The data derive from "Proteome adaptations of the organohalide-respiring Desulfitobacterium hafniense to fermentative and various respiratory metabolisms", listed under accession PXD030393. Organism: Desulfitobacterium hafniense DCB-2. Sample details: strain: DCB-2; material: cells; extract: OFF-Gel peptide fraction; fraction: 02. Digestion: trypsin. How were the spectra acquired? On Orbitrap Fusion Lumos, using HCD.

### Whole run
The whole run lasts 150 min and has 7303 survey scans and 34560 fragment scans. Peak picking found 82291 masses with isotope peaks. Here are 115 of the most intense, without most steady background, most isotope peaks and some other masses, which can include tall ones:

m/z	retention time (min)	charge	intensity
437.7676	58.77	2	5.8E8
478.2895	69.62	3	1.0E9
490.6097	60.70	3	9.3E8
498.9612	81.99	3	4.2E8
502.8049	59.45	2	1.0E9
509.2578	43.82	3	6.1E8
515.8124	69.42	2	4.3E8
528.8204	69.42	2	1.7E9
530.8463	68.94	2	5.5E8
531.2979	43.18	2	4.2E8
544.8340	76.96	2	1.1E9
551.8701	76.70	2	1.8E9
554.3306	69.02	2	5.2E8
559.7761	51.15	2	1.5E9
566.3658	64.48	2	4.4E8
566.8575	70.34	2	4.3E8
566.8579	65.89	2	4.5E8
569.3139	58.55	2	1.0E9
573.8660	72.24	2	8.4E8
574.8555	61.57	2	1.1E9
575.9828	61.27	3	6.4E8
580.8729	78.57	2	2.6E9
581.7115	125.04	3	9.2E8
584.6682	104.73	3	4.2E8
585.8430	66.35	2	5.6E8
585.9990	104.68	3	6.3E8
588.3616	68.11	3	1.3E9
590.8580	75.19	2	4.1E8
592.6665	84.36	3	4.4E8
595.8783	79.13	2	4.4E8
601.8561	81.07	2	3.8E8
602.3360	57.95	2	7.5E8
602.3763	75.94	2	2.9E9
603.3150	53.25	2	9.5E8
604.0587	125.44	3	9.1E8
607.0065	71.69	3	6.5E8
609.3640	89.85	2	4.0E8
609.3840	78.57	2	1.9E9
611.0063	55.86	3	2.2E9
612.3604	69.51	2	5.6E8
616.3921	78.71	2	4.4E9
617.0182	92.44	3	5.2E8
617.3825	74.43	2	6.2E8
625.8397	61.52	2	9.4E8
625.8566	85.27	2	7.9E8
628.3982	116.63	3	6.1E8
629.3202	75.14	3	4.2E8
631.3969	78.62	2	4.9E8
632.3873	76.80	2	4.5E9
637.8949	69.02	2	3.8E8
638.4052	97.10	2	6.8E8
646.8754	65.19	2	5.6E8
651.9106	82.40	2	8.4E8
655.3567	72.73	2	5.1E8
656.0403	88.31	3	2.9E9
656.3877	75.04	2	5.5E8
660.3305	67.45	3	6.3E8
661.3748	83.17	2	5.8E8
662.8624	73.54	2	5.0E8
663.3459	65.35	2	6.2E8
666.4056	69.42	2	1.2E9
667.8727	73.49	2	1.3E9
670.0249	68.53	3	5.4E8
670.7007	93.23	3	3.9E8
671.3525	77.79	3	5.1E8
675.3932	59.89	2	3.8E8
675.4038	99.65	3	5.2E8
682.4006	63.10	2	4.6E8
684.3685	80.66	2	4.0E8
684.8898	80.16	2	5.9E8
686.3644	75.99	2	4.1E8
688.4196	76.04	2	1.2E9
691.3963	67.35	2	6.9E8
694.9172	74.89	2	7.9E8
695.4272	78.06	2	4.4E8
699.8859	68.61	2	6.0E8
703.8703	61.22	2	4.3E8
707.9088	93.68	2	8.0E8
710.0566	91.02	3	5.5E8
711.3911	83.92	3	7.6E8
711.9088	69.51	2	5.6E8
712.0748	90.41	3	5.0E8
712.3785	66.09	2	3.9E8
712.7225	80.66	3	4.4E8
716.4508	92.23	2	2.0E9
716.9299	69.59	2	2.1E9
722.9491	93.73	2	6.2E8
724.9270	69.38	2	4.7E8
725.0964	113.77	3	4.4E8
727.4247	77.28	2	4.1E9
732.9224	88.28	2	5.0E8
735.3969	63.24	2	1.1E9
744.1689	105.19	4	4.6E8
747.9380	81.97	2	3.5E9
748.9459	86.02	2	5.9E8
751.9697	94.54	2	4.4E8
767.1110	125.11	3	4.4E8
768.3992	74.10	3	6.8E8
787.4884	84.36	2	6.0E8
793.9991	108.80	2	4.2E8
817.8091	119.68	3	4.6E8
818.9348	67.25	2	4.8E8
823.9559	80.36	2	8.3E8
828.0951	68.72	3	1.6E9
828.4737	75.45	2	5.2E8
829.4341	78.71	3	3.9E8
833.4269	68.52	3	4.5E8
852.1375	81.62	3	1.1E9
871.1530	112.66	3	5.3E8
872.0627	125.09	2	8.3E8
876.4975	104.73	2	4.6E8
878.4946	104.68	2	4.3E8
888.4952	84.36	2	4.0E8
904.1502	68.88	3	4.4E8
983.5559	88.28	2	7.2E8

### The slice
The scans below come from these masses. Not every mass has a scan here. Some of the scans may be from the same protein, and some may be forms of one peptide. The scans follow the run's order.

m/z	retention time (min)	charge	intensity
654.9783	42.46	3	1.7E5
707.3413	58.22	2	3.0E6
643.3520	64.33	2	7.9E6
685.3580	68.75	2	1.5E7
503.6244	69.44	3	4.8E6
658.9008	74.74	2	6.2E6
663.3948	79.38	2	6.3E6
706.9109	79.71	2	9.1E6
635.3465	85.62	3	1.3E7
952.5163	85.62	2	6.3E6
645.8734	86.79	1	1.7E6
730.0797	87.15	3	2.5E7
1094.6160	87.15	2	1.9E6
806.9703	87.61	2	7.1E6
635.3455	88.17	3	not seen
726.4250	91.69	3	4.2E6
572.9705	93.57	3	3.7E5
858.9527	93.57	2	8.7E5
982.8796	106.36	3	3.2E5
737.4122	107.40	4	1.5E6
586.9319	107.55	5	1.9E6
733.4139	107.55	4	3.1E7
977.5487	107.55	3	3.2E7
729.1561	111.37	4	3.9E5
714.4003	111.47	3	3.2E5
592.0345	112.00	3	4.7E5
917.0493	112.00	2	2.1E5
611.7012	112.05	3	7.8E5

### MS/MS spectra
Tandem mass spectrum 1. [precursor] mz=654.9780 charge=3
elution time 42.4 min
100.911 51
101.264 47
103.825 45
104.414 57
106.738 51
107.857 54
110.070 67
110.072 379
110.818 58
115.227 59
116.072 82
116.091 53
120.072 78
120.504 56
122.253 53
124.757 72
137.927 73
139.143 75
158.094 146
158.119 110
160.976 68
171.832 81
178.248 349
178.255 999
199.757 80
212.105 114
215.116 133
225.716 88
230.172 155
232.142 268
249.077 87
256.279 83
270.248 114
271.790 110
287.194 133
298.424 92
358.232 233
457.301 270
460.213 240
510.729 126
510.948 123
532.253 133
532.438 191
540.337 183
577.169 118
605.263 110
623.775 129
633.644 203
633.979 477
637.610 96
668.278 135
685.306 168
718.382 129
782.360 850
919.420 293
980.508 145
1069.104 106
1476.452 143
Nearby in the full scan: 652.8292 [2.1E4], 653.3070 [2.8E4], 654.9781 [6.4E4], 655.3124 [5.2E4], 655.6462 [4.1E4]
Ions assigned: 232.142 -> y2, 532.253 -> y6, 685.306 -> y7, 782.360 -> y8, 919.420 -> y9, 460.213 -> y9++, 287.194 -> b1, 358.232 -> b2, 457.301 -> b3, 718.382 -> b5, 158.094 -> y1-NH3, 215.116 -> y2-NH3, 668.278 -> y7-NH3, 540.337 -> b4-CH4SO, 980.508 -> b8-CH4SO, 633.644 -> precursor-CH4SO+++, 110.072 -> H immonium, 230.172 -> intact tag
Assignment: [TMT6plex]-GAVM[Oxidation]NPNDHPH[Oxidation]GGGEGR
Match confidence: more likely than not
Source protein: Large ribosomal subunit protein uL2 (rplB, B8G1W9), if the peptide is right

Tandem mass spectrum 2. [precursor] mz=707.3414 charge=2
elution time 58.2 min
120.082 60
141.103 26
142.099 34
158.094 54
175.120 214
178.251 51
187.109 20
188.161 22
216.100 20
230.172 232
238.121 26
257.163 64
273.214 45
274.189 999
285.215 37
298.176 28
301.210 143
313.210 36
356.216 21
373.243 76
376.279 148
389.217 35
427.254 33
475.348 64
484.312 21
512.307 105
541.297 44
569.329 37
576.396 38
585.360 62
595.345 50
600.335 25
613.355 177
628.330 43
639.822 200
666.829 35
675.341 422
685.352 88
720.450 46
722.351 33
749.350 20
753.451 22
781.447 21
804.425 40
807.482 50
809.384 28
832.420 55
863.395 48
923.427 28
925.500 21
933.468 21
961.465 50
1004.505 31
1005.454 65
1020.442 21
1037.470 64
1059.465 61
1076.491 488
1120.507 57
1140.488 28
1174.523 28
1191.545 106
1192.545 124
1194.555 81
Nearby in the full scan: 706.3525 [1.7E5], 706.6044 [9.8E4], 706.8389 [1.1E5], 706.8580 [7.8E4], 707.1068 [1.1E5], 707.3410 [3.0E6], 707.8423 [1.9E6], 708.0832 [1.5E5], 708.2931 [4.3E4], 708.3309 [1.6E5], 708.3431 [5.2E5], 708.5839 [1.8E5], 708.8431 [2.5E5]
Ions assigned: 175.120 -> y1, 274.189 -> y2, 389.217 -> y3, 722.351 -> y6, 809.384 -> y7, 923.427 -> y8, 1037.470 -> y9, 749.350 -> b5, 1140.488 -> b8, 158.094 -> y1-NH3, 257.163 -> y2-NH3, 1020.442 -> y9-NH3, 427.254 -> b2-CH4SO, 541.297 -> b3-CH4SO, 628.330 -> b4-CH4SO, 685.352 -> b5-CH4SO, 832.420 -> b6-CH4SO, 961.465 -> b7-CH4SO, 1076.491 -> b8-CH4SO, 675.341 -> precursor-CH4SO++, 120.082 -> F immonium, 230.172 -> intact tag
Assignment: [TMT6plex]-M[Oxidation]NNSGFEDVR
Match confidence: almost certain
Source protein: Aminotransferase (Dhaf_2311, B8FTA8)

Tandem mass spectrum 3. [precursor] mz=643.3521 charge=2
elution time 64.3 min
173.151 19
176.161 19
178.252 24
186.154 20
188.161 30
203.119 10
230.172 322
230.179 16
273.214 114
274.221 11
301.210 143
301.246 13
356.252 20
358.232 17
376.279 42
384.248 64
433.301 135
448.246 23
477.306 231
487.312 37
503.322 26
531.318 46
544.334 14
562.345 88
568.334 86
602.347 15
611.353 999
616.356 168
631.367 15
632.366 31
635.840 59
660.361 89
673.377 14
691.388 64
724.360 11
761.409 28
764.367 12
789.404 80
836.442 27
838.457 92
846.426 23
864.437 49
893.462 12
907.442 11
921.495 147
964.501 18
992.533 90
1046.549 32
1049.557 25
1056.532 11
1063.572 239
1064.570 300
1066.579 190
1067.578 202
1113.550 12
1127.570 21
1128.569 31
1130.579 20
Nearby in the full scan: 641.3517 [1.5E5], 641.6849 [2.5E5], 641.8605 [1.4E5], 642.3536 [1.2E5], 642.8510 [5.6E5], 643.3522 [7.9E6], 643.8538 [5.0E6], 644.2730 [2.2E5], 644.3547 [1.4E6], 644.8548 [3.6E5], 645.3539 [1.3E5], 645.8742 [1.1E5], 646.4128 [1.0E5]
Ions assigned: 376.279 -> y1, 433.301 -> y2, 562.345 -> y3, 691.388 -> y4, 838.457 -> y5, 301.210 -> b1, 448.246 -> b2, 724.360 -> b4, 544.334 -> y3-H2O, 673.377 -> y4-H2O, 921.495 -> y6-CH4SO, 384.248 -> b2-CH4SO, 531.318 -> b3-CH4SO, 660.361 -> b4-CH4SO, 789.404 -> b5-CH4SO, 846.426 -> b6-CH4SO, 273.214 -> a1, 611.353 -> precursor-CH4SO++, 230.172 -> intact tag
Assignment: [TMT6plex]-AM[Oxidation]FEEGK[TMT6plex]
Match confidence: almost certain
Source protein: Aminotransferase (Dhaf_2311, B8FTA8)

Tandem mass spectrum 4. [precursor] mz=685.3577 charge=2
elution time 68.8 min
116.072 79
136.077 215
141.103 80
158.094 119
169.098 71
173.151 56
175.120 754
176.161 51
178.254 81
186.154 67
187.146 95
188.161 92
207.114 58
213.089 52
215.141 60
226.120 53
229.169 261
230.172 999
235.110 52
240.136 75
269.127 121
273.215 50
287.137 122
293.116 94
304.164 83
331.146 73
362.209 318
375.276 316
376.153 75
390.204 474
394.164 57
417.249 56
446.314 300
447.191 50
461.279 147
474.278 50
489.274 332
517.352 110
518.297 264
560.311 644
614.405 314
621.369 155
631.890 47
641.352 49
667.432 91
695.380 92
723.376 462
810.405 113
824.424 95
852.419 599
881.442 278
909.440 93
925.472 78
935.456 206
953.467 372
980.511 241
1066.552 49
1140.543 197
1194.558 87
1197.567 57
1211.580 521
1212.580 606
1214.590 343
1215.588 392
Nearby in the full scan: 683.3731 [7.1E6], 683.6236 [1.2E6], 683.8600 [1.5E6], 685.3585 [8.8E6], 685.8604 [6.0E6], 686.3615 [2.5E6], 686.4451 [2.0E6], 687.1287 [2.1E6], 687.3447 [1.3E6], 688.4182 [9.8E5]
Ions assigned: 175.120 -> y1, 304.164 -> y2, 417.249 -> y3, 518.297 -> y4, 810.405 -> y6, 881.442 -> y7, 980.511 -> y8, 390.204 -> b1, 489.274 -> b2, 560.311 -> b3, 723.376 -> b4, 852.419 -> b5, 953.467 -> b6, 1066.552 -> b7, 158.094 -> y1-NH3, 287.137 -> y2-NH3, 935.456 -> b6-H2O, 362.209 -> a1, 461.279 -> a2, 695.380 -> a4, 824.424 -> a5, 925.472 -> a6, 187.146 -> TI-CO internal, 207.114 -> AY-CO internal, 215.141 -> TI internal, 235.110 -> AY internal, 293.116 -> YE internal, 376.153 -> YET-H2O internal, 394.164 -> YET internal, 136.077 -> Y immonium, 230.172 -> intact tag
Assignment: [TMT6plex]-C[Carbamidomethyl]VAYETIER
Match confidence: almost certain
Source protein: Aminotransferase (Dhaf_2311, B8FTA8)

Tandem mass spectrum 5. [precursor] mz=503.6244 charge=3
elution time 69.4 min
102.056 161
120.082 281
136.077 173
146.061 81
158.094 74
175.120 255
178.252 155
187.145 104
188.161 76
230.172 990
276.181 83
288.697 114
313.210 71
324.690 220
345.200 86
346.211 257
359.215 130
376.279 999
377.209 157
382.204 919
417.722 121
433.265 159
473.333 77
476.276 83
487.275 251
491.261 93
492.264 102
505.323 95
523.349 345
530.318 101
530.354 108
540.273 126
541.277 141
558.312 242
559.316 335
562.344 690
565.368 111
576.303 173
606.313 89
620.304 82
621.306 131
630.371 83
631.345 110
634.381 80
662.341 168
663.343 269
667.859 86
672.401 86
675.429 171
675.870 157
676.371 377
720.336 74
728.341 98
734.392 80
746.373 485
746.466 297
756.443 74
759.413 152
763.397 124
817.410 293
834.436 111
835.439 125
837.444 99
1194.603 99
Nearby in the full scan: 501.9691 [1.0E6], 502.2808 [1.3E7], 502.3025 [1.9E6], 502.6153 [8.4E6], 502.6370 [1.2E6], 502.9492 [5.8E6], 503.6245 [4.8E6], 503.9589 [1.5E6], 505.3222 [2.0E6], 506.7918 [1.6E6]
Ions assigned: 376.279 -> y1, 505.323 -> y2, 562.344 -> y3, 675.429 -> y4, 746.466 -> y5, 324.690 -> b3++, 763.397 -> b4, 382.204 -> b4++, 834.436 -> b5, 417.722 -> b5++, 631.345 -> b3-NH3, 746.373 -> b4-NH3, 817.410 -> b5-NH3, 102.056 -> E immonium, 120.082 -> F immonium, 230.172 -> intact tag
Assignment: [TMT6plex]-FRDDALGEK[TMT6plex]
Match confidence: almost certain
Source protein: 4Fe-4S ferredoxin iron-sulfur binding domain protein (Dhaf_2076, B8FRX5)

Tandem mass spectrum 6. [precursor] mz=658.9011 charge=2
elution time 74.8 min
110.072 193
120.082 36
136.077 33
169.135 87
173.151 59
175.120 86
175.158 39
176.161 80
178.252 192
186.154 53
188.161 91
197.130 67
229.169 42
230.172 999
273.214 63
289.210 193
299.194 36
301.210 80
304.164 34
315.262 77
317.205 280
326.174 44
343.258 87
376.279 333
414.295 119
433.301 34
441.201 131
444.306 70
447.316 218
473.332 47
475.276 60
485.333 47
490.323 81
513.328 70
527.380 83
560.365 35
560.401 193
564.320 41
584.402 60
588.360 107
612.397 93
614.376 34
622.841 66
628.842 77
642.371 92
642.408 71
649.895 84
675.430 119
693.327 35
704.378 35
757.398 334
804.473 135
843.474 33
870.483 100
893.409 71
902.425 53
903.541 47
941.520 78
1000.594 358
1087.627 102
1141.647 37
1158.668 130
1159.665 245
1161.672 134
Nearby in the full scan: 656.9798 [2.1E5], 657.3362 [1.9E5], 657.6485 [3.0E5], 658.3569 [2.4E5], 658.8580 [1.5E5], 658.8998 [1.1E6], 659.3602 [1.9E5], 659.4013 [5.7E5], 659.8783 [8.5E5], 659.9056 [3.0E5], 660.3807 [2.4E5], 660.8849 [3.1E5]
Ions assigned: 376.279 -> y1, 447.316 -> y2, 560.401 -> y3, 675.430 -> y4, 804.473 -> y5, 903.541 -> y6, 1000.594 -> y7, 317.205 -> b1, 513.328 -> b3, 642.371 -> b4, 757.398 -> b5, 870.483 -> b6, 941.520 -> b7, 289.210 -> a1, 485.333 -> a3, 614.376 -> a4, 649.895 -> precursor-H2O++, 326.174 -> PVE internal, 441.201 -> PVED internal, 230.172 -> intact tag
Assignment: [TMT6plex]-SPVEDIAK[TMT6plex]
Match confidence: almost certain
Source protein: 4Fe-4S ferredoxin iron-sulfur binding domain protein (Dhaf_2076, B8FRX5)

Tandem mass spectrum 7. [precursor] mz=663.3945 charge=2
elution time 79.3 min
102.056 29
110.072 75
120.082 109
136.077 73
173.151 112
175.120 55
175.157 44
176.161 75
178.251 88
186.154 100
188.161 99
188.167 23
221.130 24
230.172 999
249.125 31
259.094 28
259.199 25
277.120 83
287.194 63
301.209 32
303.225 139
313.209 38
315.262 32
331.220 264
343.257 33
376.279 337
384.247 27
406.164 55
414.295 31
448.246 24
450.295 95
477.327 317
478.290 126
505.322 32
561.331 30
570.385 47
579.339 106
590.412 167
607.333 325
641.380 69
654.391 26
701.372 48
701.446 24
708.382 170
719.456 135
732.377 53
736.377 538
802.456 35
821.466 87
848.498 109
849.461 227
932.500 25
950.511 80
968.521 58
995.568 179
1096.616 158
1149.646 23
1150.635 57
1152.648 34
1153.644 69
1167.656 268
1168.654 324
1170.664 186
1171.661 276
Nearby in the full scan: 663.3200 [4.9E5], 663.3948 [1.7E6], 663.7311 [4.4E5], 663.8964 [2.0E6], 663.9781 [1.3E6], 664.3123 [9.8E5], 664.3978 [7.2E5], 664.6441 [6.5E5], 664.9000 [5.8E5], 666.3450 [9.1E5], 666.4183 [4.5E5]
Ions assigned: 376.279 -> y1, 477.327 -> y2, 590.412 -> y3, 719.456 -> y4, 848.498 -> y5, 995.568 -> y6, 331.220 -> b1, 478.290 -> b2, 607.333 -> b3, 736.377 -> b4, 849.461 -> b5, 950.511 -> b6, 701.446 -> y4-H2O, 932.500 -> b6-H2O, 303.225 -> a1, 450.295 -> a2, 579.339 -> a3, 708.382 -> a4, 821.466 -> a5, 654.391 -> precursor-H2O++, 249.125 -> FE-CO internal, 259.094 -> EE internal, 277.120 -> FE internal, 406.164 -> FEE internal, 102.056 -> E immonium, 120.082 -> F immonium, 230.172 -> intact tag
Assignment: [TMT6plex]-TFEEITK[TMT6plex]
Match confidence: almost certain
Source protein: Large ribosomal subunit protein uL2 (rplB, B8G1W9)

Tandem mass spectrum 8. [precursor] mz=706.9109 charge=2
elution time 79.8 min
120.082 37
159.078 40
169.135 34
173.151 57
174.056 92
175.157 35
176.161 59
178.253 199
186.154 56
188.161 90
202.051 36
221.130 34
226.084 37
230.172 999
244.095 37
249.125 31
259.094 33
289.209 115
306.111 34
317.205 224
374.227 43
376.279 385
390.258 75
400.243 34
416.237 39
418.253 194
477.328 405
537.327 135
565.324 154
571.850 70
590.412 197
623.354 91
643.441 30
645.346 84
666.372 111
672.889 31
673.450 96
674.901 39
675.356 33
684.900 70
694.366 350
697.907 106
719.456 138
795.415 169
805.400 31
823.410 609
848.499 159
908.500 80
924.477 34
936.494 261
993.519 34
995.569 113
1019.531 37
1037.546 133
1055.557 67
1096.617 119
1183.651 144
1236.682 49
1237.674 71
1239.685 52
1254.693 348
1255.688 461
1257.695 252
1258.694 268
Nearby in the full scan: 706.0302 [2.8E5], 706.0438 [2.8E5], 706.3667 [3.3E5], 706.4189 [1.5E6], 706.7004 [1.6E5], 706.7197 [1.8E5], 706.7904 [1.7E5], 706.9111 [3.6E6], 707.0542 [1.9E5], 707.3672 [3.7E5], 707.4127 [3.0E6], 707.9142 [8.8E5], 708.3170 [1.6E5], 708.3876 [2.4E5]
Against scan 7, the neutral mass is about 87.03 Da heavier. The peaks in common include that scan's y1, y2, y3, y4, y5 and y6. Moved by the same mass: scan 7's b1 to 418.253 (b2 here), b2 to 565.324 (b3 here), b3 to 694.366 (b4 here), b4 to 823.410 (b5 here), b5 to 936.494 (b6 here).
Ions assigned: 376.279 -> y1, 477.328 -> y2, 590.412 -> y3, 719.456 -> y4, 848.499 -> y5, 995.569 -> y6, 1096.617 -> y7, 317.205 -> b1, 418.253 -> b2, 565.324 -> b3, 694.366 -> b4, 823.410 -> b5, 936.494 -> b6, 1037.546 -> b7, 416.237 -> y5-NH3++, 400.243 -> b2-H2O, 805.400 -> b5-H2O, 1019.531 -> b7-H2O, 289.209 -> a1, 390.258 -> a2, 537.327 -> a3, 666.372 -> a4, 795.415 -> a5, 908.500 -> a6, 697.907 -> precursor-H2O++, 221.130 -> TF-CO internal, 249.125 -> TF internal, 259.094 -> EE internal, 120.082 -> F immonium, 230.172 -> intact tag
Assignment: [TMT6plex]-STFEEITK[TMT6plex]
Match confidence: almost certain
Source protein: Large ribosomal subunit protein uL2 (rplB, B8G1W9)

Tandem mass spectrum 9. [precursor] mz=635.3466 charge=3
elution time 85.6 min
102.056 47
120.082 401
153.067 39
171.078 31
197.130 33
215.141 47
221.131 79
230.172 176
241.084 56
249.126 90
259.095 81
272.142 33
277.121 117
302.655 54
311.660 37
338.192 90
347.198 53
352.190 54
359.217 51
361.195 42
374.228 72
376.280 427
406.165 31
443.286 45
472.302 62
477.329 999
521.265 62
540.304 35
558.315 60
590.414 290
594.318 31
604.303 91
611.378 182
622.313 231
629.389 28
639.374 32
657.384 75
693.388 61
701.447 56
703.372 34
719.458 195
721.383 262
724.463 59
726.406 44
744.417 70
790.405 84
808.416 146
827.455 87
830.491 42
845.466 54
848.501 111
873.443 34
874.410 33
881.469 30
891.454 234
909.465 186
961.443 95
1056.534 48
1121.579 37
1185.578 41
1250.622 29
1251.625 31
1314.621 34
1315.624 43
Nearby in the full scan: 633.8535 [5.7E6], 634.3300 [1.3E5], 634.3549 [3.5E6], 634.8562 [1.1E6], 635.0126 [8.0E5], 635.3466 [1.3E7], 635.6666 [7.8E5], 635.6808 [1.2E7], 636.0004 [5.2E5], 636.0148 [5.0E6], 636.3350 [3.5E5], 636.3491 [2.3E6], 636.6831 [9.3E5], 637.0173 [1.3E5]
Compared with scan 8, this peptide measures about 491.21 Da heavier. The peaks in common include that scan's y1, y2, y3, y4 and y5. Shifted by that mass: scan 8's b1 to 808.416 (b5 here), b2 to 909.465 (b6 here), b3 to 1056.534 (b7 here), b4 to 1185.578 (b8 here), b5 to 1314.621 (b9 here).
Ions assigned: 376.280 -> y1, 477.329 -> y2, 590.414 -> y3, 719.458 -> y4, 848.501 -> y5, 521.265 -> b2, 622.313 -> b3, 721.383 -> b4, 808.416 -> b5, 909.465 -> b6, 1056.534 -> b7, 1185.578 -> b8, 1314.621 -> b9, 701.447 -> y4-H2O, 830.491 -> y5-H2O, 540.304 -> y7-NH3++, 604.303 -> b3-H2O, 703.372 -> b4-H2O, 790.405 -> b5-H2O, 891.454 -> b6-H2O, 594.318 -> a3, 693.388 -> a4, 881.469 -> a6, 197.130 -> IT-H2O internal, 215.141 -> IT internal, 221.131 -> TF-CO internal, 241.084 -> EE-H2O internal, 249.126 -> TF internal, 259.095 -> EE internal, 277.121 -> FE internal, 406.165 -> FEE internal, 102.056 -> E immonium, 120.082 -> F immonium, 230.172 -> intact tag, 1315.624 -> b9 isotope
Assignment: [TMT6plex]-QM[Dioxidation]TVSTFEEITK[TMT6plex]
Match confidence: highly likely
Source protein: Large ribosomal subunit protein uL2 (rplB, B8G1W9)

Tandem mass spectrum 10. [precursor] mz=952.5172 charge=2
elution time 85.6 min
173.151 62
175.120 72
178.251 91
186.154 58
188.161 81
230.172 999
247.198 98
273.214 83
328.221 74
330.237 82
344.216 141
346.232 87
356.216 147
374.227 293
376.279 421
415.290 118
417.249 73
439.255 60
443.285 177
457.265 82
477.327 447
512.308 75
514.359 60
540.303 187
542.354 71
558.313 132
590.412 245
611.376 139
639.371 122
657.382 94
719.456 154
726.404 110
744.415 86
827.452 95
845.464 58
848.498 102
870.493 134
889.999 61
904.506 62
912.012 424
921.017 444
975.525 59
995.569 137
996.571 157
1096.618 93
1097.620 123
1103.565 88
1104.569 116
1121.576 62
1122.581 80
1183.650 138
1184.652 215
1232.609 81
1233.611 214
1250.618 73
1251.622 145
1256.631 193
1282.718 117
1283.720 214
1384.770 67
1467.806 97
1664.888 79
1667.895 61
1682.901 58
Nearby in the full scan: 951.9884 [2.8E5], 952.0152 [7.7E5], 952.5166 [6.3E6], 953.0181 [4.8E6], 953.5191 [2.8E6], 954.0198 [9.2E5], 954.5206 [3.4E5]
Same neutral mass as scan 9, in a different charge state and at about the same time. The peaks in common include scan 9's y1, y2, y3, y4 and y5.
Ions assigned: 376.279 -> y1, 477.327 -> y2, 590.412 -> y3, 719.456 -> y4, 848.498 -> y5, 995.569 -> y6, 1096.618 -> y7, 1183.650 -> y8, 1282.718 -> y9, 540.303 -> y7-NH3++, 330.237 -> a1, 230.172 -> intact tag, 996.571 -> y6 isotope, 1097.620 -> y7 isotope
Assignment: [TMT6plex]-QM[Dioxidation]TVSTFEEITK[TMT6plex]
Match confidence: highly likely
Source protein: Large ribosomal subunit protein uL2 (rplB, B8G1W9)

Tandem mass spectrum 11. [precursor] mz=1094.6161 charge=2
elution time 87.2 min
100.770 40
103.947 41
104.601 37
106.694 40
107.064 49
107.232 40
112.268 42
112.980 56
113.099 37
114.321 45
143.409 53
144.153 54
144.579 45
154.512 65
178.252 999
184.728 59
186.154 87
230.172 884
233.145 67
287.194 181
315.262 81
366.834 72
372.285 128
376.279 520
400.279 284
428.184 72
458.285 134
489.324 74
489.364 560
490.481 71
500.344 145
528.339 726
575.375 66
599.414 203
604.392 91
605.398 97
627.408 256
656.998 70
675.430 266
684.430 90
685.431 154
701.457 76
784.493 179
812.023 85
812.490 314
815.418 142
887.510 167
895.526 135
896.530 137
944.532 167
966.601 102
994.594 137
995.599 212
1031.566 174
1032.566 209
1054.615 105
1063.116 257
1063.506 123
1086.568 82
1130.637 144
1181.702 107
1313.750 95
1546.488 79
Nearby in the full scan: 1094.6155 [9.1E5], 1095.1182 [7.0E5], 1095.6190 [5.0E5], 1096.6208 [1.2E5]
Ions assigned: 376.279 -> y1, 489.364 -> y2, 604.392 -> y3, 675.430 -> y4, 887.510 -> y6, 944.532 -> y7, 1031.566 -> y8, 1130.637 -> y9, 287.194 -> b1, 400.279 -> b2, 528.339 -> b3, 627.408 -> b4, 684.430 -> b5, 812.490 -> b6, 895.526 -> b7-CH4SO, 994.594 -> b8-CH4SO, 372.285 -> a2, 500.344 -> a3, 599.414 -> a4, 784.493 -> a6, 230.172 -> intact tag, 896.530 -> b7-CH4SO isotope, 1032.566 -> y8 isotope
Assignment: [TMT6plex]-GLQVGQM[Oxidation]VVSGPDADIK[TMT6plex]
Match confidence: almost certain
Source protein: Large ribosomal subunit protein uL2 (rplB, B8G1W9)

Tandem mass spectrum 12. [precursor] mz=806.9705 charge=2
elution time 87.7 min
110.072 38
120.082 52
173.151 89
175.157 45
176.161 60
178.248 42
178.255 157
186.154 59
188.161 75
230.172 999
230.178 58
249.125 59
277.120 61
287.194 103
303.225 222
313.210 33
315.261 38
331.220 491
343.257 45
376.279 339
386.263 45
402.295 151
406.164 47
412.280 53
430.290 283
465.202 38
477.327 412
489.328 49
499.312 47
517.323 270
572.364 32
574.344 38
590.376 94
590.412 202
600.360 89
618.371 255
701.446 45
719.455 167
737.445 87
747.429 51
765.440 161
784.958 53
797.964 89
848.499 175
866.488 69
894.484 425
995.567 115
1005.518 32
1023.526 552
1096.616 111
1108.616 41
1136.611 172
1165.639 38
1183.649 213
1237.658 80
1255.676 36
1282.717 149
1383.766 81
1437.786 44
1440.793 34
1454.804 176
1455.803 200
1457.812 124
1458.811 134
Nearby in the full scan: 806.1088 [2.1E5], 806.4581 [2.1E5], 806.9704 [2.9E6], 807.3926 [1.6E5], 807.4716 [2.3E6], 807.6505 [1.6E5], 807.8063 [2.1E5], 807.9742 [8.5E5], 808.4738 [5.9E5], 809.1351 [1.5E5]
Relative to scan 8, this peptide measures about 200.12 Da heavier. Recurring here: scan 8's y1, y2, y3, y4, y5, y6 and y7. Moved by the same mass: scan 8's b1 to 517.323 (b3 here), b2 to 618.371 (b4 here), b3 to 765.440 (b5 here), b4 to 894.484 (b6 here), b5 to 1023.526 (b7 here).
Ions assigned: 376.279 -> y1, 477.327 -> y2, 590.412 -> y3, 719.455 -> y4, 848.499 -> y5, 995.567 -> y6, 1096.616 -> y7, 1183.649 -> y8, 1282.717 -> y9, 331.220 -> b1, 430.290 -> b2, 517.323 -> b3, 618.371 -> b4, 765.440 -> b5, 894.484 -> b6, 1023.526 -> b7, 1136.611 -> b8, 1237.658 -> b9, 701.446 -> y4-H2O, 1165.639 -> y8-H2O, 412.280 -> b2-H2O, 499.312 -> b3-H2O, 600.360 -> b4-H2O, 747.429 -> b5-H2O, 1005.518 -> b7-H2O, 303.225 -> a1, 402.295 -> a2, 489.328 -> a3, 590.376 -> a4, 737.445 -> a5, 866.488 -> a6, 1108.616 -> a8, 797.964 -> precursor-H2O++, 249.125 -> TF internal, 277.120 -> FE internal, 406.164 -> FEE internal, 465.202 -> STFE internal, 120.082 -> F immonium, 230.172 -> intact tag
Assignment: [TMT6plex]-TVSTFEEITK[TMT6plex]
Match confidence: almost certain
Source protein: Large ribosomal subunit protein uL2 (rplB, B8G1W9)

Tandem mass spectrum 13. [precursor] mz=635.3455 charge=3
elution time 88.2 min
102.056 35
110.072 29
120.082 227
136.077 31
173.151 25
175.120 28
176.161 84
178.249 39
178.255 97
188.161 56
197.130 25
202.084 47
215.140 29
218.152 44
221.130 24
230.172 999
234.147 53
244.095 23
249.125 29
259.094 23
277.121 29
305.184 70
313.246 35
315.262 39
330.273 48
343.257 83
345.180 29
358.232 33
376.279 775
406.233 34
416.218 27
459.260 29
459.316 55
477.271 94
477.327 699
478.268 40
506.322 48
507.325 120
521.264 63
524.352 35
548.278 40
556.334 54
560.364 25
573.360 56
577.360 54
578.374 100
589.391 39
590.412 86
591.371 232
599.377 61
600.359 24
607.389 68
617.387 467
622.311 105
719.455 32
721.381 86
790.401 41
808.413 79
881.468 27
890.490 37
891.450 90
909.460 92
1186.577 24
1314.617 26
The same precursor as scan 9, but 3 min later. The peaks in common include scan 9's b4, b5, b6, b9, y1, y2, y3 and y4.
Ions assigned: 376.279 -> y1, 477.327 -> y2, 590.412 -> y3, 719.455 -> y4, 358.232 -> b1, 521.264 -> b2, 622.311 -> b3, 721.381 -> b4, 808.413 -> b5, 909.460 -> b6, 1314.617 -> b9, 459.316 -> y2-H2O, 790.401 -> b5-H2O, 891.450 -> b6-H2O, 881.468 -> a6, 102.056 -> E immonium, 120.082 -> F immonium, 230.172 -> intact tag
Assignment: [TMT6plex]-QM[Dioxidation]TVSTFEEITK[TMT6plex]
Match confidence: highly likely
Source protein: Large ribosomal subunit protein uL2 (rplB, B8G1W9)

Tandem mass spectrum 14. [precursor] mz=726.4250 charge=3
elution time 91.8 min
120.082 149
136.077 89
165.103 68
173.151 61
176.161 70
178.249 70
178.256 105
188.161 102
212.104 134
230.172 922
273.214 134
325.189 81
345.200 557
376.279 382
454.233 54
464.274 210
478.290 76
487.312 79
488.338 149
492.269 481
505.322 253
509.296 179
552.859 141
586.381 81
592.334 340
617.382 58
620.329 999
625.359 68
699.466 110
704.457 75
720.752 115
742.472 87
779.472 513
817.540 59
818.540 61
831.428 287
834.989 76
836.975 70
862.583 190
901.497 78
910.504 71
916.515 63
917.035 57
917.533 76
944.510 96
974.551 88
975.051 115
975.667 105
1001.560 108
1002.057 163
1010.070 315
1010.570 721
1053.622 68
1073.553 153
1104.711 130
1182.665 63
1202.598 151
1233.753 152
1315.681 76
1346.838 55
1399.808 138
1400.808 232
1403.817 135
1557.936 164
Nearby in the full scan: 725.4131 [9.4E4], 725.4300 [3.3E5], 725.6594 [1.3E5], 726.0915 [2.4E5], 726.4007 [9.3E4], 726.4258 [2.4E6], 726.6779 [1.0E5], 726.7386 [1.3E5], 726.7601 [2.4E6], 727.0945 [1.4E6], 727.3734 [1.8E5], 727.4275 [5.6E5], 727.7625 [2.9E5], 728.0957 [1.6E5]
Ions assigned: 376.279 -> y1, 505.322 -> y2, 862.583 -> y3, 975.667 -> y4, 488.338 -> y4++, 1104.711 -> y5, 552.859 -> y5++, 1233.753 -> y6, 617.382 -> y6++, 1346.838 -> y7, 1557.936 -> y9, 779.472 -> y9++, 917.035 -> y11++, 345.200 -> b1, 492.269 -> b2, 620.329 -> b3, 831.428 -> b5, 944.510 -> b6, 1073.553 -> b7, 1202.598 -> b8, 1315.681 -> b9, 836.975 -> b10++, 901.497 -> b11++, 487.312 -> y2-H2O, 834.989 -> y10-NH3++, 464.274 -> a2, 592.334 -> a3, 916.515 -> a6, 720.752 -> precursor-NH3+++, 212.104 -> PN internal, 325.189 -> PNL internal, 454.233 -> PNLE internal, 120.082 -> F immonium, 230.172 -> intact tag, 917.533 -> y11++ isotope
Assignment: [TMT6plex]-DFQPNLEELK[TMT6plex]EK[TMT6plex]
Match confidence: almost certain
Source protein: Aminotransferase (Dhaf_2311, B8FTA8)

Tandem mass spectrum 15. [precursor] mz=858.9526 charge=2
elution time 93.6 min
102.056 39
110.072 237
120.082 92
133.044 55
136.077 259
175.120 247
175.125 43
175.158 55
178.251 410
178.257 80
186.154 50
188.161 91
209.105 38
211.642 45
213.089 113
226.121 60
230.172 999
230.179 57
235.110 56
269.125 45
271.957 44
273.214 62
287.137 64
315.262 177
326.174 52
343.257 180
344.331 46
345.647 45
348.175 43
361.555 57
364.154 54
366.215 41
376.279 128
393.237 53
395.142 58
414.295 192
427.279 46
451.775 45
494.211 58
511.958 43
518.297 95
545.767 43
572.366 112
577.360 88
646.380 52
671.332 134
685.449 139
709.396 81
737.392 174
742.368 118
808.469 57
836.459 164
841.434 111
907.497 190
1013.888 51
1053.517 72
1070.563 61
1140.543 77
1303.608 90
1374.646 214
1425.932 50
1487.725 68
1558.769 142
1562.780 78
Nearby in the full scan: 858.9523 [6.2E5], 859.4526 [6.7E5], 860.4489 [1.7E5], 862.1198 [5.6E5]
Compared with scan 4, this peptide measures about 347.19 Da heavier. The peaks in common include that scan's y1 and y4. Shifted by that mass: that scan's b1 to 737.392 (b4 here), b2 to 836.459 (b5 here), b3 to 907.497 (b6 here), b4 to 1070.563 (b7 here).
Ions assigned: 175.120 -> y1, 518.297 -> y4, 1140.543 -> y9, 1303.608 -> y10, 1374.646 -> y11, 343.257 -> b1, 414.295 -> b2, 577.360 -> b3, 737.392 -> b4, 836.459 -> b5, 907.497 -> b6, 1070.563 -> b7, 287.137 -> y2-NH3, 315.262 -> a1, 709.396 -> a4, 808.469 -> a5, 364.154 -> AYE internal, 395.142 -> AYC[Carbamidomethyl] internal, 494.211 -> AYC[Carbamidomethyl]V internal, 102.056 -> E immonium, 133.044 -> C(cam) immonium, 136.077 -> Y immonium, 230.172 -> intact tag
Assignment: [TMT6plex]-IAYC[Carbamidomethyl]VAYETIER
Match confidence: almost certain
Source protein: Aminotransferase (Dhaf_2311, B8FTA8)

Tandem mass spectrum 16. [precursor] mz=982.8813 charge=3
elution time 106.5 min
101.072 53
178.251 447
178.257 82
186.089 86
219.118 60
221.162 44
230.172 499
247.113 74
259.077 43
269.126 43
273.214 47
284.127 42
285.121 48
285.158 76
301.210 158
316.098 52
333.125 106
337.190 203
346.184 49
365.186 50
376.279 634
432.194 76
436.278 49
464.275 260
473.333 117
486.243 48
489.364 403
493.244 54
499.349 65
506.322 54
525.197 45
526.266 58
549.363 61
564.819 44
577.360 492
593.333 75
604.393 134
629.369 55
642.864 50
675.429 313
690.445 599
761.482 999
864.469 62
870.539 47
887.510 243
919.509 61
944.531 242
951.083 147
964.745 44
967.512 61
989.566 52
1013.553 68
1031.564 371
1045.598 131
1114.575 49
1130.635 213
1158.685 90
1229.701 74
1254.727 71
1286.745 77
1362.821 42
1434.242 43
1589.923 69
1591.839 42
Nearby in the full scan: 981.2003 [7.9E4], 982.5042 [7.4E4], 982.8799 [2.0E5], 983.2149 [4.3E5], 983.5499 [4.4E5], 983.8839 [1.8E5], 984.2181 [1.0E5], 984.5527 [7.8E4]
Against scan 11, the neutral mass is about 758.40 Da heavier. Recurring here: scan 11's y1, y2, y3, y4, y6, y7, y8 and y9. Moved by the same mass: scan 11's b1 to 1045.598 (b8 here), b2 to 1158.685 (b9 here), b3 to 1286.745 (b10 here).
Ions assigned: 376.279 -> y1, 489.364 -> y2, 604.393 -> y3, 675.429 -> y4, 887.510 -> y6, 944.531 -> y7, 1031.564 -> y8, 1130.635 -> y9, 1229.701 -> y10, 301.210 -> b1, 464.275 -> b2, 577.360 -> b3, 690.445 -> b4, 761.482 -> b5, 1045.598 -> b8, 1158.685 -> b9, 1286.745 -> b10, 1013.553 -> y8-H2O, 273.214 -> a1, 436.278 -> a2, 549.363 -> a3, 186.089 -> GQ internal, 219.118 -> M[Oxidation]V-CO internal, 247.113 -> M[Oxidation]V internal, 284.127 -> PDA internal, 285.121 -> P[Oxidation]NG internal, 285.158 -> NGL internal, 333.125 -> GQM[Oxidation] internal, 346.184 -> M[Oxidation]VV internal, 432.194 -> VGQM[Oxidation] internal, 526.266 -> P[Oxidation]NGLQ internal, 101.072 -> Q immonium, 230.172 -> intact tag
Assignment: [TMT6plex]-AYILAP[Oxidation]NGLQVGQM[Oxidation]VVSGPDADIK[TMT6plex]
Match confidence: more likely than not
Source protein: Large ribosomal subunit protein uL2 (rplB, B8G1W9), if the peptide is right

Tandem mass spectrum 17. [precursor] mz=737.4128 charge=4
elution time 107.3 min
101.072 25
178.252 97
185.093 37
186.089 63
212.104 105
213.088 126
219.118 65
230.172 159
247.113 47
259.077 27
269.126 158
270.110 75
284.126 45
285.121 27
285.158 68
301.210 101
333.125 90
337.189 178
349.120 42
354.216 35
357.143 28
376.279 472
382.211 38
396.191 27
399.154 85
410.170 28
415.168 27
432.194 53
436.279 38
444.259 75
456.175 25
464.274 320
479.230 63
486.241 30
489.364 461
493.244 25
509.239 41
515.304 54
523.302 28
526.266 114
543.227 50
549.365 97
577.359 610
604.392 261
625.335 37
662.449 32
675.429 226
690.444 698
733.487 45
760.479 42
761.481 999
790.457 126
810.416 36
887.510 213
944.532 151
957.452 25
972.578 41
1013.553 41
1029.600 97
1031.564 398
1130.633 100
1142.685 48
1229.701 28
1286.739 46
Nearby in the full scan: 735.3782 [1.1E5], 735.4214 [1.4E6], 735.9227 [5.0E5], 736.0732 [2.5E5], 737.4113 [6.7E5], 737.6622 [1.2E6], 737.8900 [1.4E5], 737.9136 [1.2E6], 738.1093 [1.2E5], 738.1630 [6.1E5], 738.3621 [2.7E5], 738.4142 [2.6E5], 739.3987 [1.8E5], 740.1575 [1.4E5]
Ions assigned: nothing assigned
Assignment: unidentified

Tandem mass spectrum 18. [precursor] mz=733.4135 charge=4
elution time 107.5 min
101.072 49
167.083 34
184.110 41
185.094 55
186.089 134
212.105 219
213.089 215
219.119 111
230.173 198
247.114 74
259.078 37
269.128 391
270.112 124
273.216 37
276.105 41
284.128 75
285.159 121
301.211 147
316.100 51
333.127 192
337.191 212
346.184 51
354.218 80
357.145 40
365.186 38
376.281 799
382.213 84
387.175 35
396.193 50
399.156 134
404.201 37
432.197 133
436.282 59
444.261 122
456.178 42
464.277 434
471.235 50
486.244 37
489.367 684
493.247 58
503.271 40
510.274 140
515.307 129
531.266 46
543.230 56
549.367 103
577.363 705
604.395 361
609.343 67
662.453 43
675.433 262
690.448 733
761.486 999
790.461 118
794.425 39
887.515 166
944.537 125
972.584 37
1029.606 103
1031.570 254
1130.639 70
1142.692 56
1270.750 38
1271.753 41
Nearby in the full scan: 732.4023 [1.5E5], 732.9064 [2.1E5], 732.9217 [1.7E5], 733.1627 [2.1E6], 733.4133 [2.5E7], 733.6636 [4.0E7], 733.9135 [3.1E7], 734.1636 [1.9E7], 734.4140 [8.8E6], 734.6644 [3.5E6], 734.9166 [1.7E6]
Relative to scan 11, this peptide measures about 742.41 Da heavier. The peaks in common include scan 11's y1, y2, y3, y4, y6, y7, y8 and y9. Shifted by that mass: that scan's b1 to 1029.606 (b8 here), b2 to 1142.692 (b9 here), b3 to 1270.750 (b10 here).
Ions assigned: 376.281 -> y1, 489.367 -> y2, 604.395 -> y3, 675.433 -> y4, 790.461 -> y5, 887.515 -> y6, 444.261 -> y6++, 944.537 -> y7, 1031.570 -> y8, 1130.639 -> y9, 301.211 -> b1, 464.277 -> b2, 577.363 -> b3, 690.448 -> b4, 761.486 -> b5, 972.584 -> b7, 1029.606 -> b8, 1142.692 -> b9, 1270.750 -> b10, 273.216 -> a1, 436.282 -> a2, 549.367 -> a3, 662.453 -> a4, 184.110 -> PN-CO internal, 185.094 -> PD-CO internal, 186.089 -> GQ internal, 212.105 -> PN internal, 213.089 -> PD internal, 219.119 -> M[Oxidation]V-CO internal, 247.114 -> M[Oxidation]V internal, 269.128 -> PNG internal, 270.112 -> GPD internal, 276.105 -> QM[Oxidation] internal, 284.128 -> PDA internal, 285.159 -> NGL internal, 333.127 -> GQM[Oxidation] internal, 346.184 -> M[Oxidation]VV internal, 357.145 -> SGPD internal, 382.213 -> PNGL internal, 399.156 -> PDAD internal, 432.197 -> VGQM[Oxidation] internal, 510.274 -> PNGLQ internal, 609.343 -> PNGLQV internal, 101.072 -> Q immonium, 230.173 -> intact tag, 1271.753 -> b10 isotope
Assignment: [TMT6plex]-AYILAPNGLQVGQM[Oxidation]VVSGPDADIK[TMT6plex]
Match confidence: almost certain
Source protein: Large ribosomal subunit protein uL2 (rplB, B8G1W9)

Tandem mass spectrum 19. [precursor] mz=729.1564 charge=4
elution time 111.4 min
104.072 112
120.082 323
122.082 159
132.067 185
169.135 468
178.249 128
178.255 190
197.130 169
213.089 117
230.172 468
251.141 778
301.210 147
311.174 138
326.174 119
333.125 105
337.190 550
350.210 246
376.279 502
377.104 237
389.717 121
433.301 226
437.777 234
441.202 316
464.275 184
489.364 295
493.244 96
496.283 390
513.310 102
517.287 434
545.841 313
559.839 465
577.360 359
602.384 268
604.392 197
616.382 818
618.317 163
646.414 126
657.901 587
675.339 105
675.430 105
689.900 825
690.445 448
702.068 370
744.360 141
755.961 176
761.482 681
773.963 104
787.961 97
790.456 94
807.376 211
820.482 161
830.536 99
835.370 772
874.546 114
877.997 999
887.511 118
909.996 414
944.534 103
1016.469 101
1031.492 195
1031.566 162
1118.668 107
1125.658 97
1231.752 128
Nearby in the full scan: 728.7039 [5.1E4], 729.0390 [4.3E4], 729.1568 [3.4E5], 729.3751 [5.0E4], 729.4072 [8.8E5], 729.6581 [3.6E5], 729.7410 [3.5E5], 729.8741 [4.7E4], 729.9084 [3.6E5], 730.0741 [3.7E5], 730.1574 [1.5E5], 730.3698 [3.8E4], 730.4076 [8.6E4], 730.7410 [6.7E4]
Relative to scan 18, this peptide measures about 17.03 Da lighter. The peaks in common include scan 18's y1, y2, y3, y4, y5, y6, y7 and y8. Shifted by that mass: scan 18's b9 to 1125.658.
Ions assigned: 376.279 -> y1, 489.364 -> y2, 604.392 -> y3, 675.430 -> y4, 790.456 -> y5, 887.511 -> y6, 944.534 -> y7, 1031.566 -> y8, 301.210 -> b1, 464.275 -> b2, 577.360 -> b3, 690.445 -> b4, 761.482 -> b5, 1125.658 -> b9, 230.172 -> intact tag
Assignment: [TMT6plex]-AYILAPN[Ammonia-loss]GLQVGQM[Oxidation]VVSGPDADIK[TMT6plex]
Match confidence: about even
Source protein: Large ribosomal subunit protein uL2 (rplB, B8G1W9), if the peptide is right

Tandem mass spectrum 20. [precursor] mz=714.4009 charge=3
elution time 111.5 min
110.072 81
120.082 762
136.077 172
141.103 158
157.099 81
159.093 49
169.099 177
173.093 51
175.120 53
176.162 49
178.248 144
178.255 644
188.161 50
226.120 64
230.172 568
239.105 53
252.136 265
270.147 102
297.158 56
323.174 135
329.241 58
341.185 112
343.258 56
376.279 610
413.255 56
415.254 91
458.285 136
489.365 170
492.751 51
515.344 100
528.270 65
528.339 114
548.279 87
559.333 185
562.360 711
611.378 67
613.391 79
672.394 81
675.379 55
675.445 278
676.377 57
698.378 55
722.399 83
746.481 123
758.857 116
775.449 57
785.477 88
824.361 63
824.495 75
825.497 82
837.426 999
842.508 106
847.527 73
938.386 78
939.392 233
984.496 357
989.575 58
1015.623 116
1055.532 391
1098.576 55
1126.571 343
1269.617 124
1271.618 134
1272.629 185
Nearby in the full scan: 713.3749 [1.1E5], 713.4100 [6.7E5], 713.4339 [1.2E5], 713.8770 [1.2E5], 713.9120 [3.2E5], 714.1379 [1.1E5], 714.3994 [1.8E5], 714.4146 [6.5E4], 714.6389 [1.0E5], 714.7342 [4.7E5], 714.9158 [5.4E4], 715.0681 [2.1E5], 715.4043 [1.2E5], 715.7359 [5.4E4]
Ions assigned: 376.279 -> y1, 562.360 -> y2, 675.445 -> y3, 746.481 -> y4, 847.527 -> y5, 1015.623 -> y7, 329.241 -> b1, 458.285 -> b2, 559.333 -> b3, 722.399 -> b4, 837.426 -> b5, 984.496 -> b6, 1055.532 -> b7, 1126.571 -> b8, 1098.576 -> a8, 141.103 -> AP-CO internal, 169.099 -> AP internal, 173.093 -> AT internal, 252.136 -> PAT-H2O internal, 270.147 -> PAT internal, 341.185 -> APAT internal, 120.082 -> F immonium, 136.077 -> Y immonium, 159.093 -> W immonium, 230.172 -> intact tag
Assignment: [TMT6plex]-VETYDFAAPATAIWK[TMT6plex]
Match confidence: almost certain
Source protein: DUF445 domain-containing protein (Dhaf_4525, B8FWM8)

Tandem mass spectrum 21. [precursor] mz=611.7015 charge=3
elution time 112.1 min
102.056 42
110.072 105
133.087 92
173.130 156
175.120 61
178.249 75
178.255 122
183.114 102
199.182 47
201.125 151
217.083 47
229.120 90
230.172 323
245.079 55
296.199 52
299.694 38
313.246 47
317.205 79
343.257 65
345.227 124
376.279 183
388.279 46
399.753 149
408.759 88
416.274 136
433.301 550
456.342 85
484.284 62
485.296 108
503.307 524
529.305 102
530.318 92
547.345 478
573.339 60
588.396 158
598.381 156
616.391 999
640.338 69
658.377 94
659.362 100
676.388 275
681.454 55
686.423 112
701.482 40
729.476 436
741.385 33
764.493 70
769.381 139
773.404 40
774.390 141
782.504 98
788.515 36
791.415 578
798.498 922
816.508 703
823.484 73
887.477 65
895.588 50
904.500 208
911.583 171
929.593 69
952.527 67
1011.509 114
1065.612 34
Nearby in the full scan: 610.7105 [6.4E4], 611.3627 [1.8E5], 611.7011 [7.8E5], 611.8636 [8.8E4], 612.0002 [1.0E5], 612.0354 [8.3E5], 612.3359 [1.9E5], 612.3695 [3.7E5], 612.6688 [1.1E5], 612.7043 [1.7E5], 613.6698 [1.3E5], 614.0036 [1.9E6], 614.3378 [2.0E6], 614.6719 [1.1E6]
Ions assigned: 376.279 -> y1, 433.301 -> y2, 547.345 -> y3, 676.388 -> y4, 791.415 -> y5, 904.500 -> y6, 317.205 -> b1, 416.274 -> b2, 503.307 -> b3, 616.391 -> b4, 729.476 -> b5, 816.508 -> b6, 929.593 -> b7, 530.318 -> y3-NH3, 658.377 -> y4-H2O, 659.362 -> y4-NH3, 773.404 -> y5-H2O, 774.390 -> y5-NH3, 887.477 -> y6-NH3, 485.296 -> b3-H2O, 598.381 -> b4-H2O, 798.498 -> b6-H2O, 911.583 -> b7-H2O, 388.279 -> a2, 588.396 -> a4, 701.482 -> a5, 788.515 -> a6, 173.130 -> SL-CO internal, 183.114 -> SL-H2O internal, 201.125 -> SL internal, 217.083 -> DE-CO internal, 229.120 -> LD internal, 245.079 -> DE internal, 102.056 -> E immonium, 230.172 -> intact tag
Assignment: [TMT6plex]-SVSLISILDENGK[TMT6plex]
Match confidence: almost certain
Source protein: 4Fe-4S ferredoxin iron-sulfur binding domain protein (Dhaf_2076, B8FRX5)

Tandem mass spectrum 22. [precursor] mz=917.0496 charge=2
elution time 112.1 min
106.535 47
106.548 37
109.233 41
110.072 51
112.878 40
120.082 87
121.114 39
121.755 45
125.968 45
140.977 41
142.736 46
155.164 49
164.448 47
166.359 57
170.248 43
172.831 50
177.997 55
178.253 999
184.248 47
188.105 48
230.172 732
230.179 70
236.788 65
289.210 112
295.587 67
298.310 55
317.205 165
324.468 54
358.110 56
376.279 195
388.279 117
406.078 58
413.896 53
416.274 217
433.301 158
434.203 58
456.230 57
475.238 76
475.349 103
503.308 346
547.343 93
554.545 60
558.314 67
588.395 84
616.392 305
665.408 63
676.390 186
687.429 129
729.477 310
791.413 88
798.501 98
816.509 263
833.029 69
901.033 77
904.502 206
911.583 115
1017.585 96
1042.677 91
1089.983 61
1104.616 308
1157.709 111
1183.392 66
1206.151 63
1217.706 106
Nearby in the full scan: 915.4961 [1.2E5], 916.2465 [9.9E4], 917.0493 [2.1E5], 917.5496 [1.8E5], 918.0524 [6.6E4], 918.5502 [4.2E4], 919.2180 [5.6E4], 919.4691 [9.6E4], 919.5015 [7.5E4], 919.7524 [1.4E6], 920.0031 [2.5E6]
The same neutral mass as scan 21, at another charge and at about the same time. Recurring here: that scan's b5, b6, y1, y2, y3, y4, y5 and y6.
Ions assigned: 376.279 -> y1, 433.301 -> y2, 547.343 -> y3, 676.390 -> y4, 791.413 -> y5, 904.502 -> y6, 1017.585 -> y7, 1104.616 -> y8, 1217.706 -> y9, 317.205 -> b1, 416.274 -> b2, 503.308 -> b3, 616.392 -> b4, 729.477 -> b5, 816.509 -> b6, 1042.677 -> b8, 1157.709 -> b9, 798.501 -> b6-H2O, 911.583 -> b7-H2O, 289.210 -> a1, 388.279 -> a2, 588.395 -> a4, 230.172 -> intact tag
Assignment: [TMT6plex]-SVSLISILDENGK[TMT6plex]
Match confidence: almost certain
Source protein: 4Fe-4S ferredoxin iron-sulfur binding domain protein (Dhaf_2076, B8FRX5)

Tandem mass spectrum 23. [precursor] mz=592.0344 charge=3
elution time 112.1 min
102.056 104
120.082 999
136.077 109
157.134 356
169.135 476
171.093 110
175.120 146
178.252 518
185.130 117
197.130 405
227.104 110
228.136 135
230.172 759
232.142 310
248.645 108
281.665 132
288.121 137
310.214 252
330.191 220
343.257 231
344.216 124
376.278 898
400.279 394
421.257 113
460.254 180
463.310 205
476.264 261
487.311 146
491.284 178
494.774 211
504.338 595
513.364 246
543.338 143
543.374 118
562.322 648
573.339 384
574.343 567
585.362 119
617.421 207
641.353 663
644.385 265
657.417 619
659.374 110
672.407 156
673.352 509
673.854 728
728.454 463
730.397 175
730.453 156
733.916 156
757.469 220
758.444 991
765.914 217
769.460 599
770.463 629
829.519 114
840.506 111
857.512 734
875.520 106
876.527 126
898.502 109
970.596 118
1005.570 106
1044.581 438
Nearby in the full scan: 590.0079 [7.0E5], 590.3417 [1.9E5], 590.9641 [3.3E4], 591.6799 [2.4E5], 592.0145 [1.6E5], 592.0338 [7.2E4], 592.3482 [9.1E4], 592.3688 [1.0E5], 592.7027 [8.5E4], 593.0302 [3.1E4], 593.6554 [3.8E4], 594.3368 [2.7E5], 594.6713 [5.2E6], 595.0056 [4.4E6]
Ions assigned: 376.278 -> y1, 504.338 -> y2, 617.421 -> y3, 343.257 -> b1, 543.338 -> b3, 644.385 -> b4, 757.469 -> b5, 1044.581 -> b8, 487.311 -> y2-NH3, 840.506 -> b6-H2O, 102.056 -> E immonium, 230.172 -> intact tag
Assignment: [TMT6plex]-LAETLTADLIQK[TMT6plex]
Match confidence: almost certain
Source protein: DUF445 domain-containing protein (Dhaf_4525, B8FWM8)

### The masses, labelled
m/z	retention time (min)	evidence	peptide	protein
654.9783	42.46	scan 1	[TMT6plex]-GAVM[Oxidation]NPNDHPH[Oxidation]GGGEGR (uncertain)	rplB, if the peptide is right
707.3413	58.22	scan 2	[TMT6plex]-M[Oxidation]NNSGFEDVR	Aminotransferase (B8FTA8)
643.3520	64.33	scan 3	[TMT6plex]-AM[Oxidation]FEEGK[TMT6plex]	Aminotransferase (B8FTA8)
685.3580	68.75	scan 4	[TMT6plex]-C[Carbamidomethyl]VAYETIER	Aminotransferase (B8FTA8)
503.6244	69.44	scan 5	[TMT6plex]-FRDDALGEK[TMT6plex]	4Fe-4S ferredoxin iron-sulfur binding domain protein (B8FRX5)
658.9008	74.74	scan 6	[TMT6plex]-SPVEDIAK[TMT6plex]	4Fe-4S ferredoxin iron-sulfur binding domain protein (B8FRX5)
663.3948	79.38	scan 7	[TMT6plex]-TFEEITK[TMT6plex]	rplB
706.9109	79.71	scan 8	[TMT6plex]-STFEEITK[TMT6plex]	rplB
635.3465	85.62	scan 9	[TMT6plex]-QM[Dioxidation]TVSTFEEITK[TMT6plex]	rplB
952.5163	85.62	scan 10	[TMT6plex]-QM[Dioxidation]TVSTFEEITK[TMT6plex]	rplB
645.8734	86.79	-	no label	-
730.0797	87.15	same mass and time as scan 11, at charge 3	[TMT6plex]-GLQVGQM[Oxidation]VVSGPDADIK[TMT6plex]	rplB
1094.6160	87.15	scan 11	[TMT6plex]-GLQVGQM[Oxidation]VVSGPDADIK[TMT6plex]	rplB
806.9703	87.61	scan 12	[TMT6plex]-TVSTFEEITK[TMT6plex]	rplB
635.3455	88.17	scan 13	[TMT6plex]-QM[Dioxidation]TVSTFEEITK[TMT6plex]	rplB
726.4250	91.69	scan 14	[TMT6plex]-DFQPNLEELK[TMT6plex]EK[TMT6plex]	Aminotransferase (B8FTA8)
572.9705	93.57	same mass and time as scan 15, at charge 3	[TMT6plex]-IAYC[Carbamidomethyl]VAYETIER	Aminotransferase (B8FTA8)
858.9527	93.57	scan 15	[TMT6plex]-IAYC[Carbamidomethyl]VAYETIER	Aminotransferase (B8FTA8)
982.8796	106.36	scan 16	[TMT6plex]-AYILAP[Oxidation]NGLQVGQM[Oxidation]VVSGPDADIK[TMT6plex] (uncertain)	rplB, if the peptide is right
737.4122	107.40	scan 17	no label	-
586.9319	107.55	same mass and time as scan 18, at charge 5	[TMT6plex]-AYILAPNGLQVGQM[Oxidation]VVSGPDADIK[TMT6plex]	rplB
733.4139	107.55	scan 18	[TMT6plex]-AYILAPNGLQVGQM[Oxidation]VVSGPDADIK[TMT6plex]	rplB
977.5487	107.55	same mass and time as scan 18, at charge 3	[TMT6plex]-AYILAPNGLQVGQM[Oxidation]VVSGPDADIK[TMT6plex]	rplB
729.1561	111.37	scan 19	[TMT6plex]-AYILAPN[Ammonia-loss]GLQVGQM[Oxidation]VVSGPDADIK[TMT6plex] (uncertain)	rplB, if the peptide is right
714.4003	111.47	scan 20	[TMT6plex]-VETYDFAAPATAIWK[TMT6plex]	DUF445 domain-containing protein (B8FWM8)
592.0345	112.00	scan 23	[TMT6plex]-LAETLTADLIQK[TMT6plex]	DUF445 domain-containing protein (B8FWM8)
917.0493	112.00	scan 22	[TMT6plex]-SVSLISILDENGK[TMT6plex]	4Fe-4S ferredoxin iron-sulfur binding domain protein (B8FRX5)
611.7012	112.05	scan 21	[TMT6plex]-SVSLISILDENGK[TMT6plex]	4Fe-4S ferredoxin iron-sulfur binding domain protein (B8FRX5)

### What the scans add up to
- Scans 2, 3, 4, 14 and 15: 5 peptides of Aminotransferase (Dhaf_2311, B8FTA8). These scans cover residues 18-24, 71-80, 154-165 and 370-381 of its 398 residues.
- Scans 5, 6, 21 and 22: 3 peptides of 4Fe-4S ferredoxin iron-sulfur binding domain protein (Dhaf_2076, B8FRX5). These scans cover residues 153-161 and 195-215 of its 240 residues.
- Scans 7, 8, 9, 10, 11, 12, 13 and 18: 6 peptides of Large ribosomal subunit protein uL2 (rplB, B8G1W9). These scans cover residues 15-26 and 102-125 of its 276 residues. Scans 1, 16 and 19 may belong here too.
- Scans 20 and 23: 2 peptides of DUF445 domain-containing protein (Dhaf_4525, B8FWM8). These scans cover residues 117-131 and 288-299 of its 407 residues.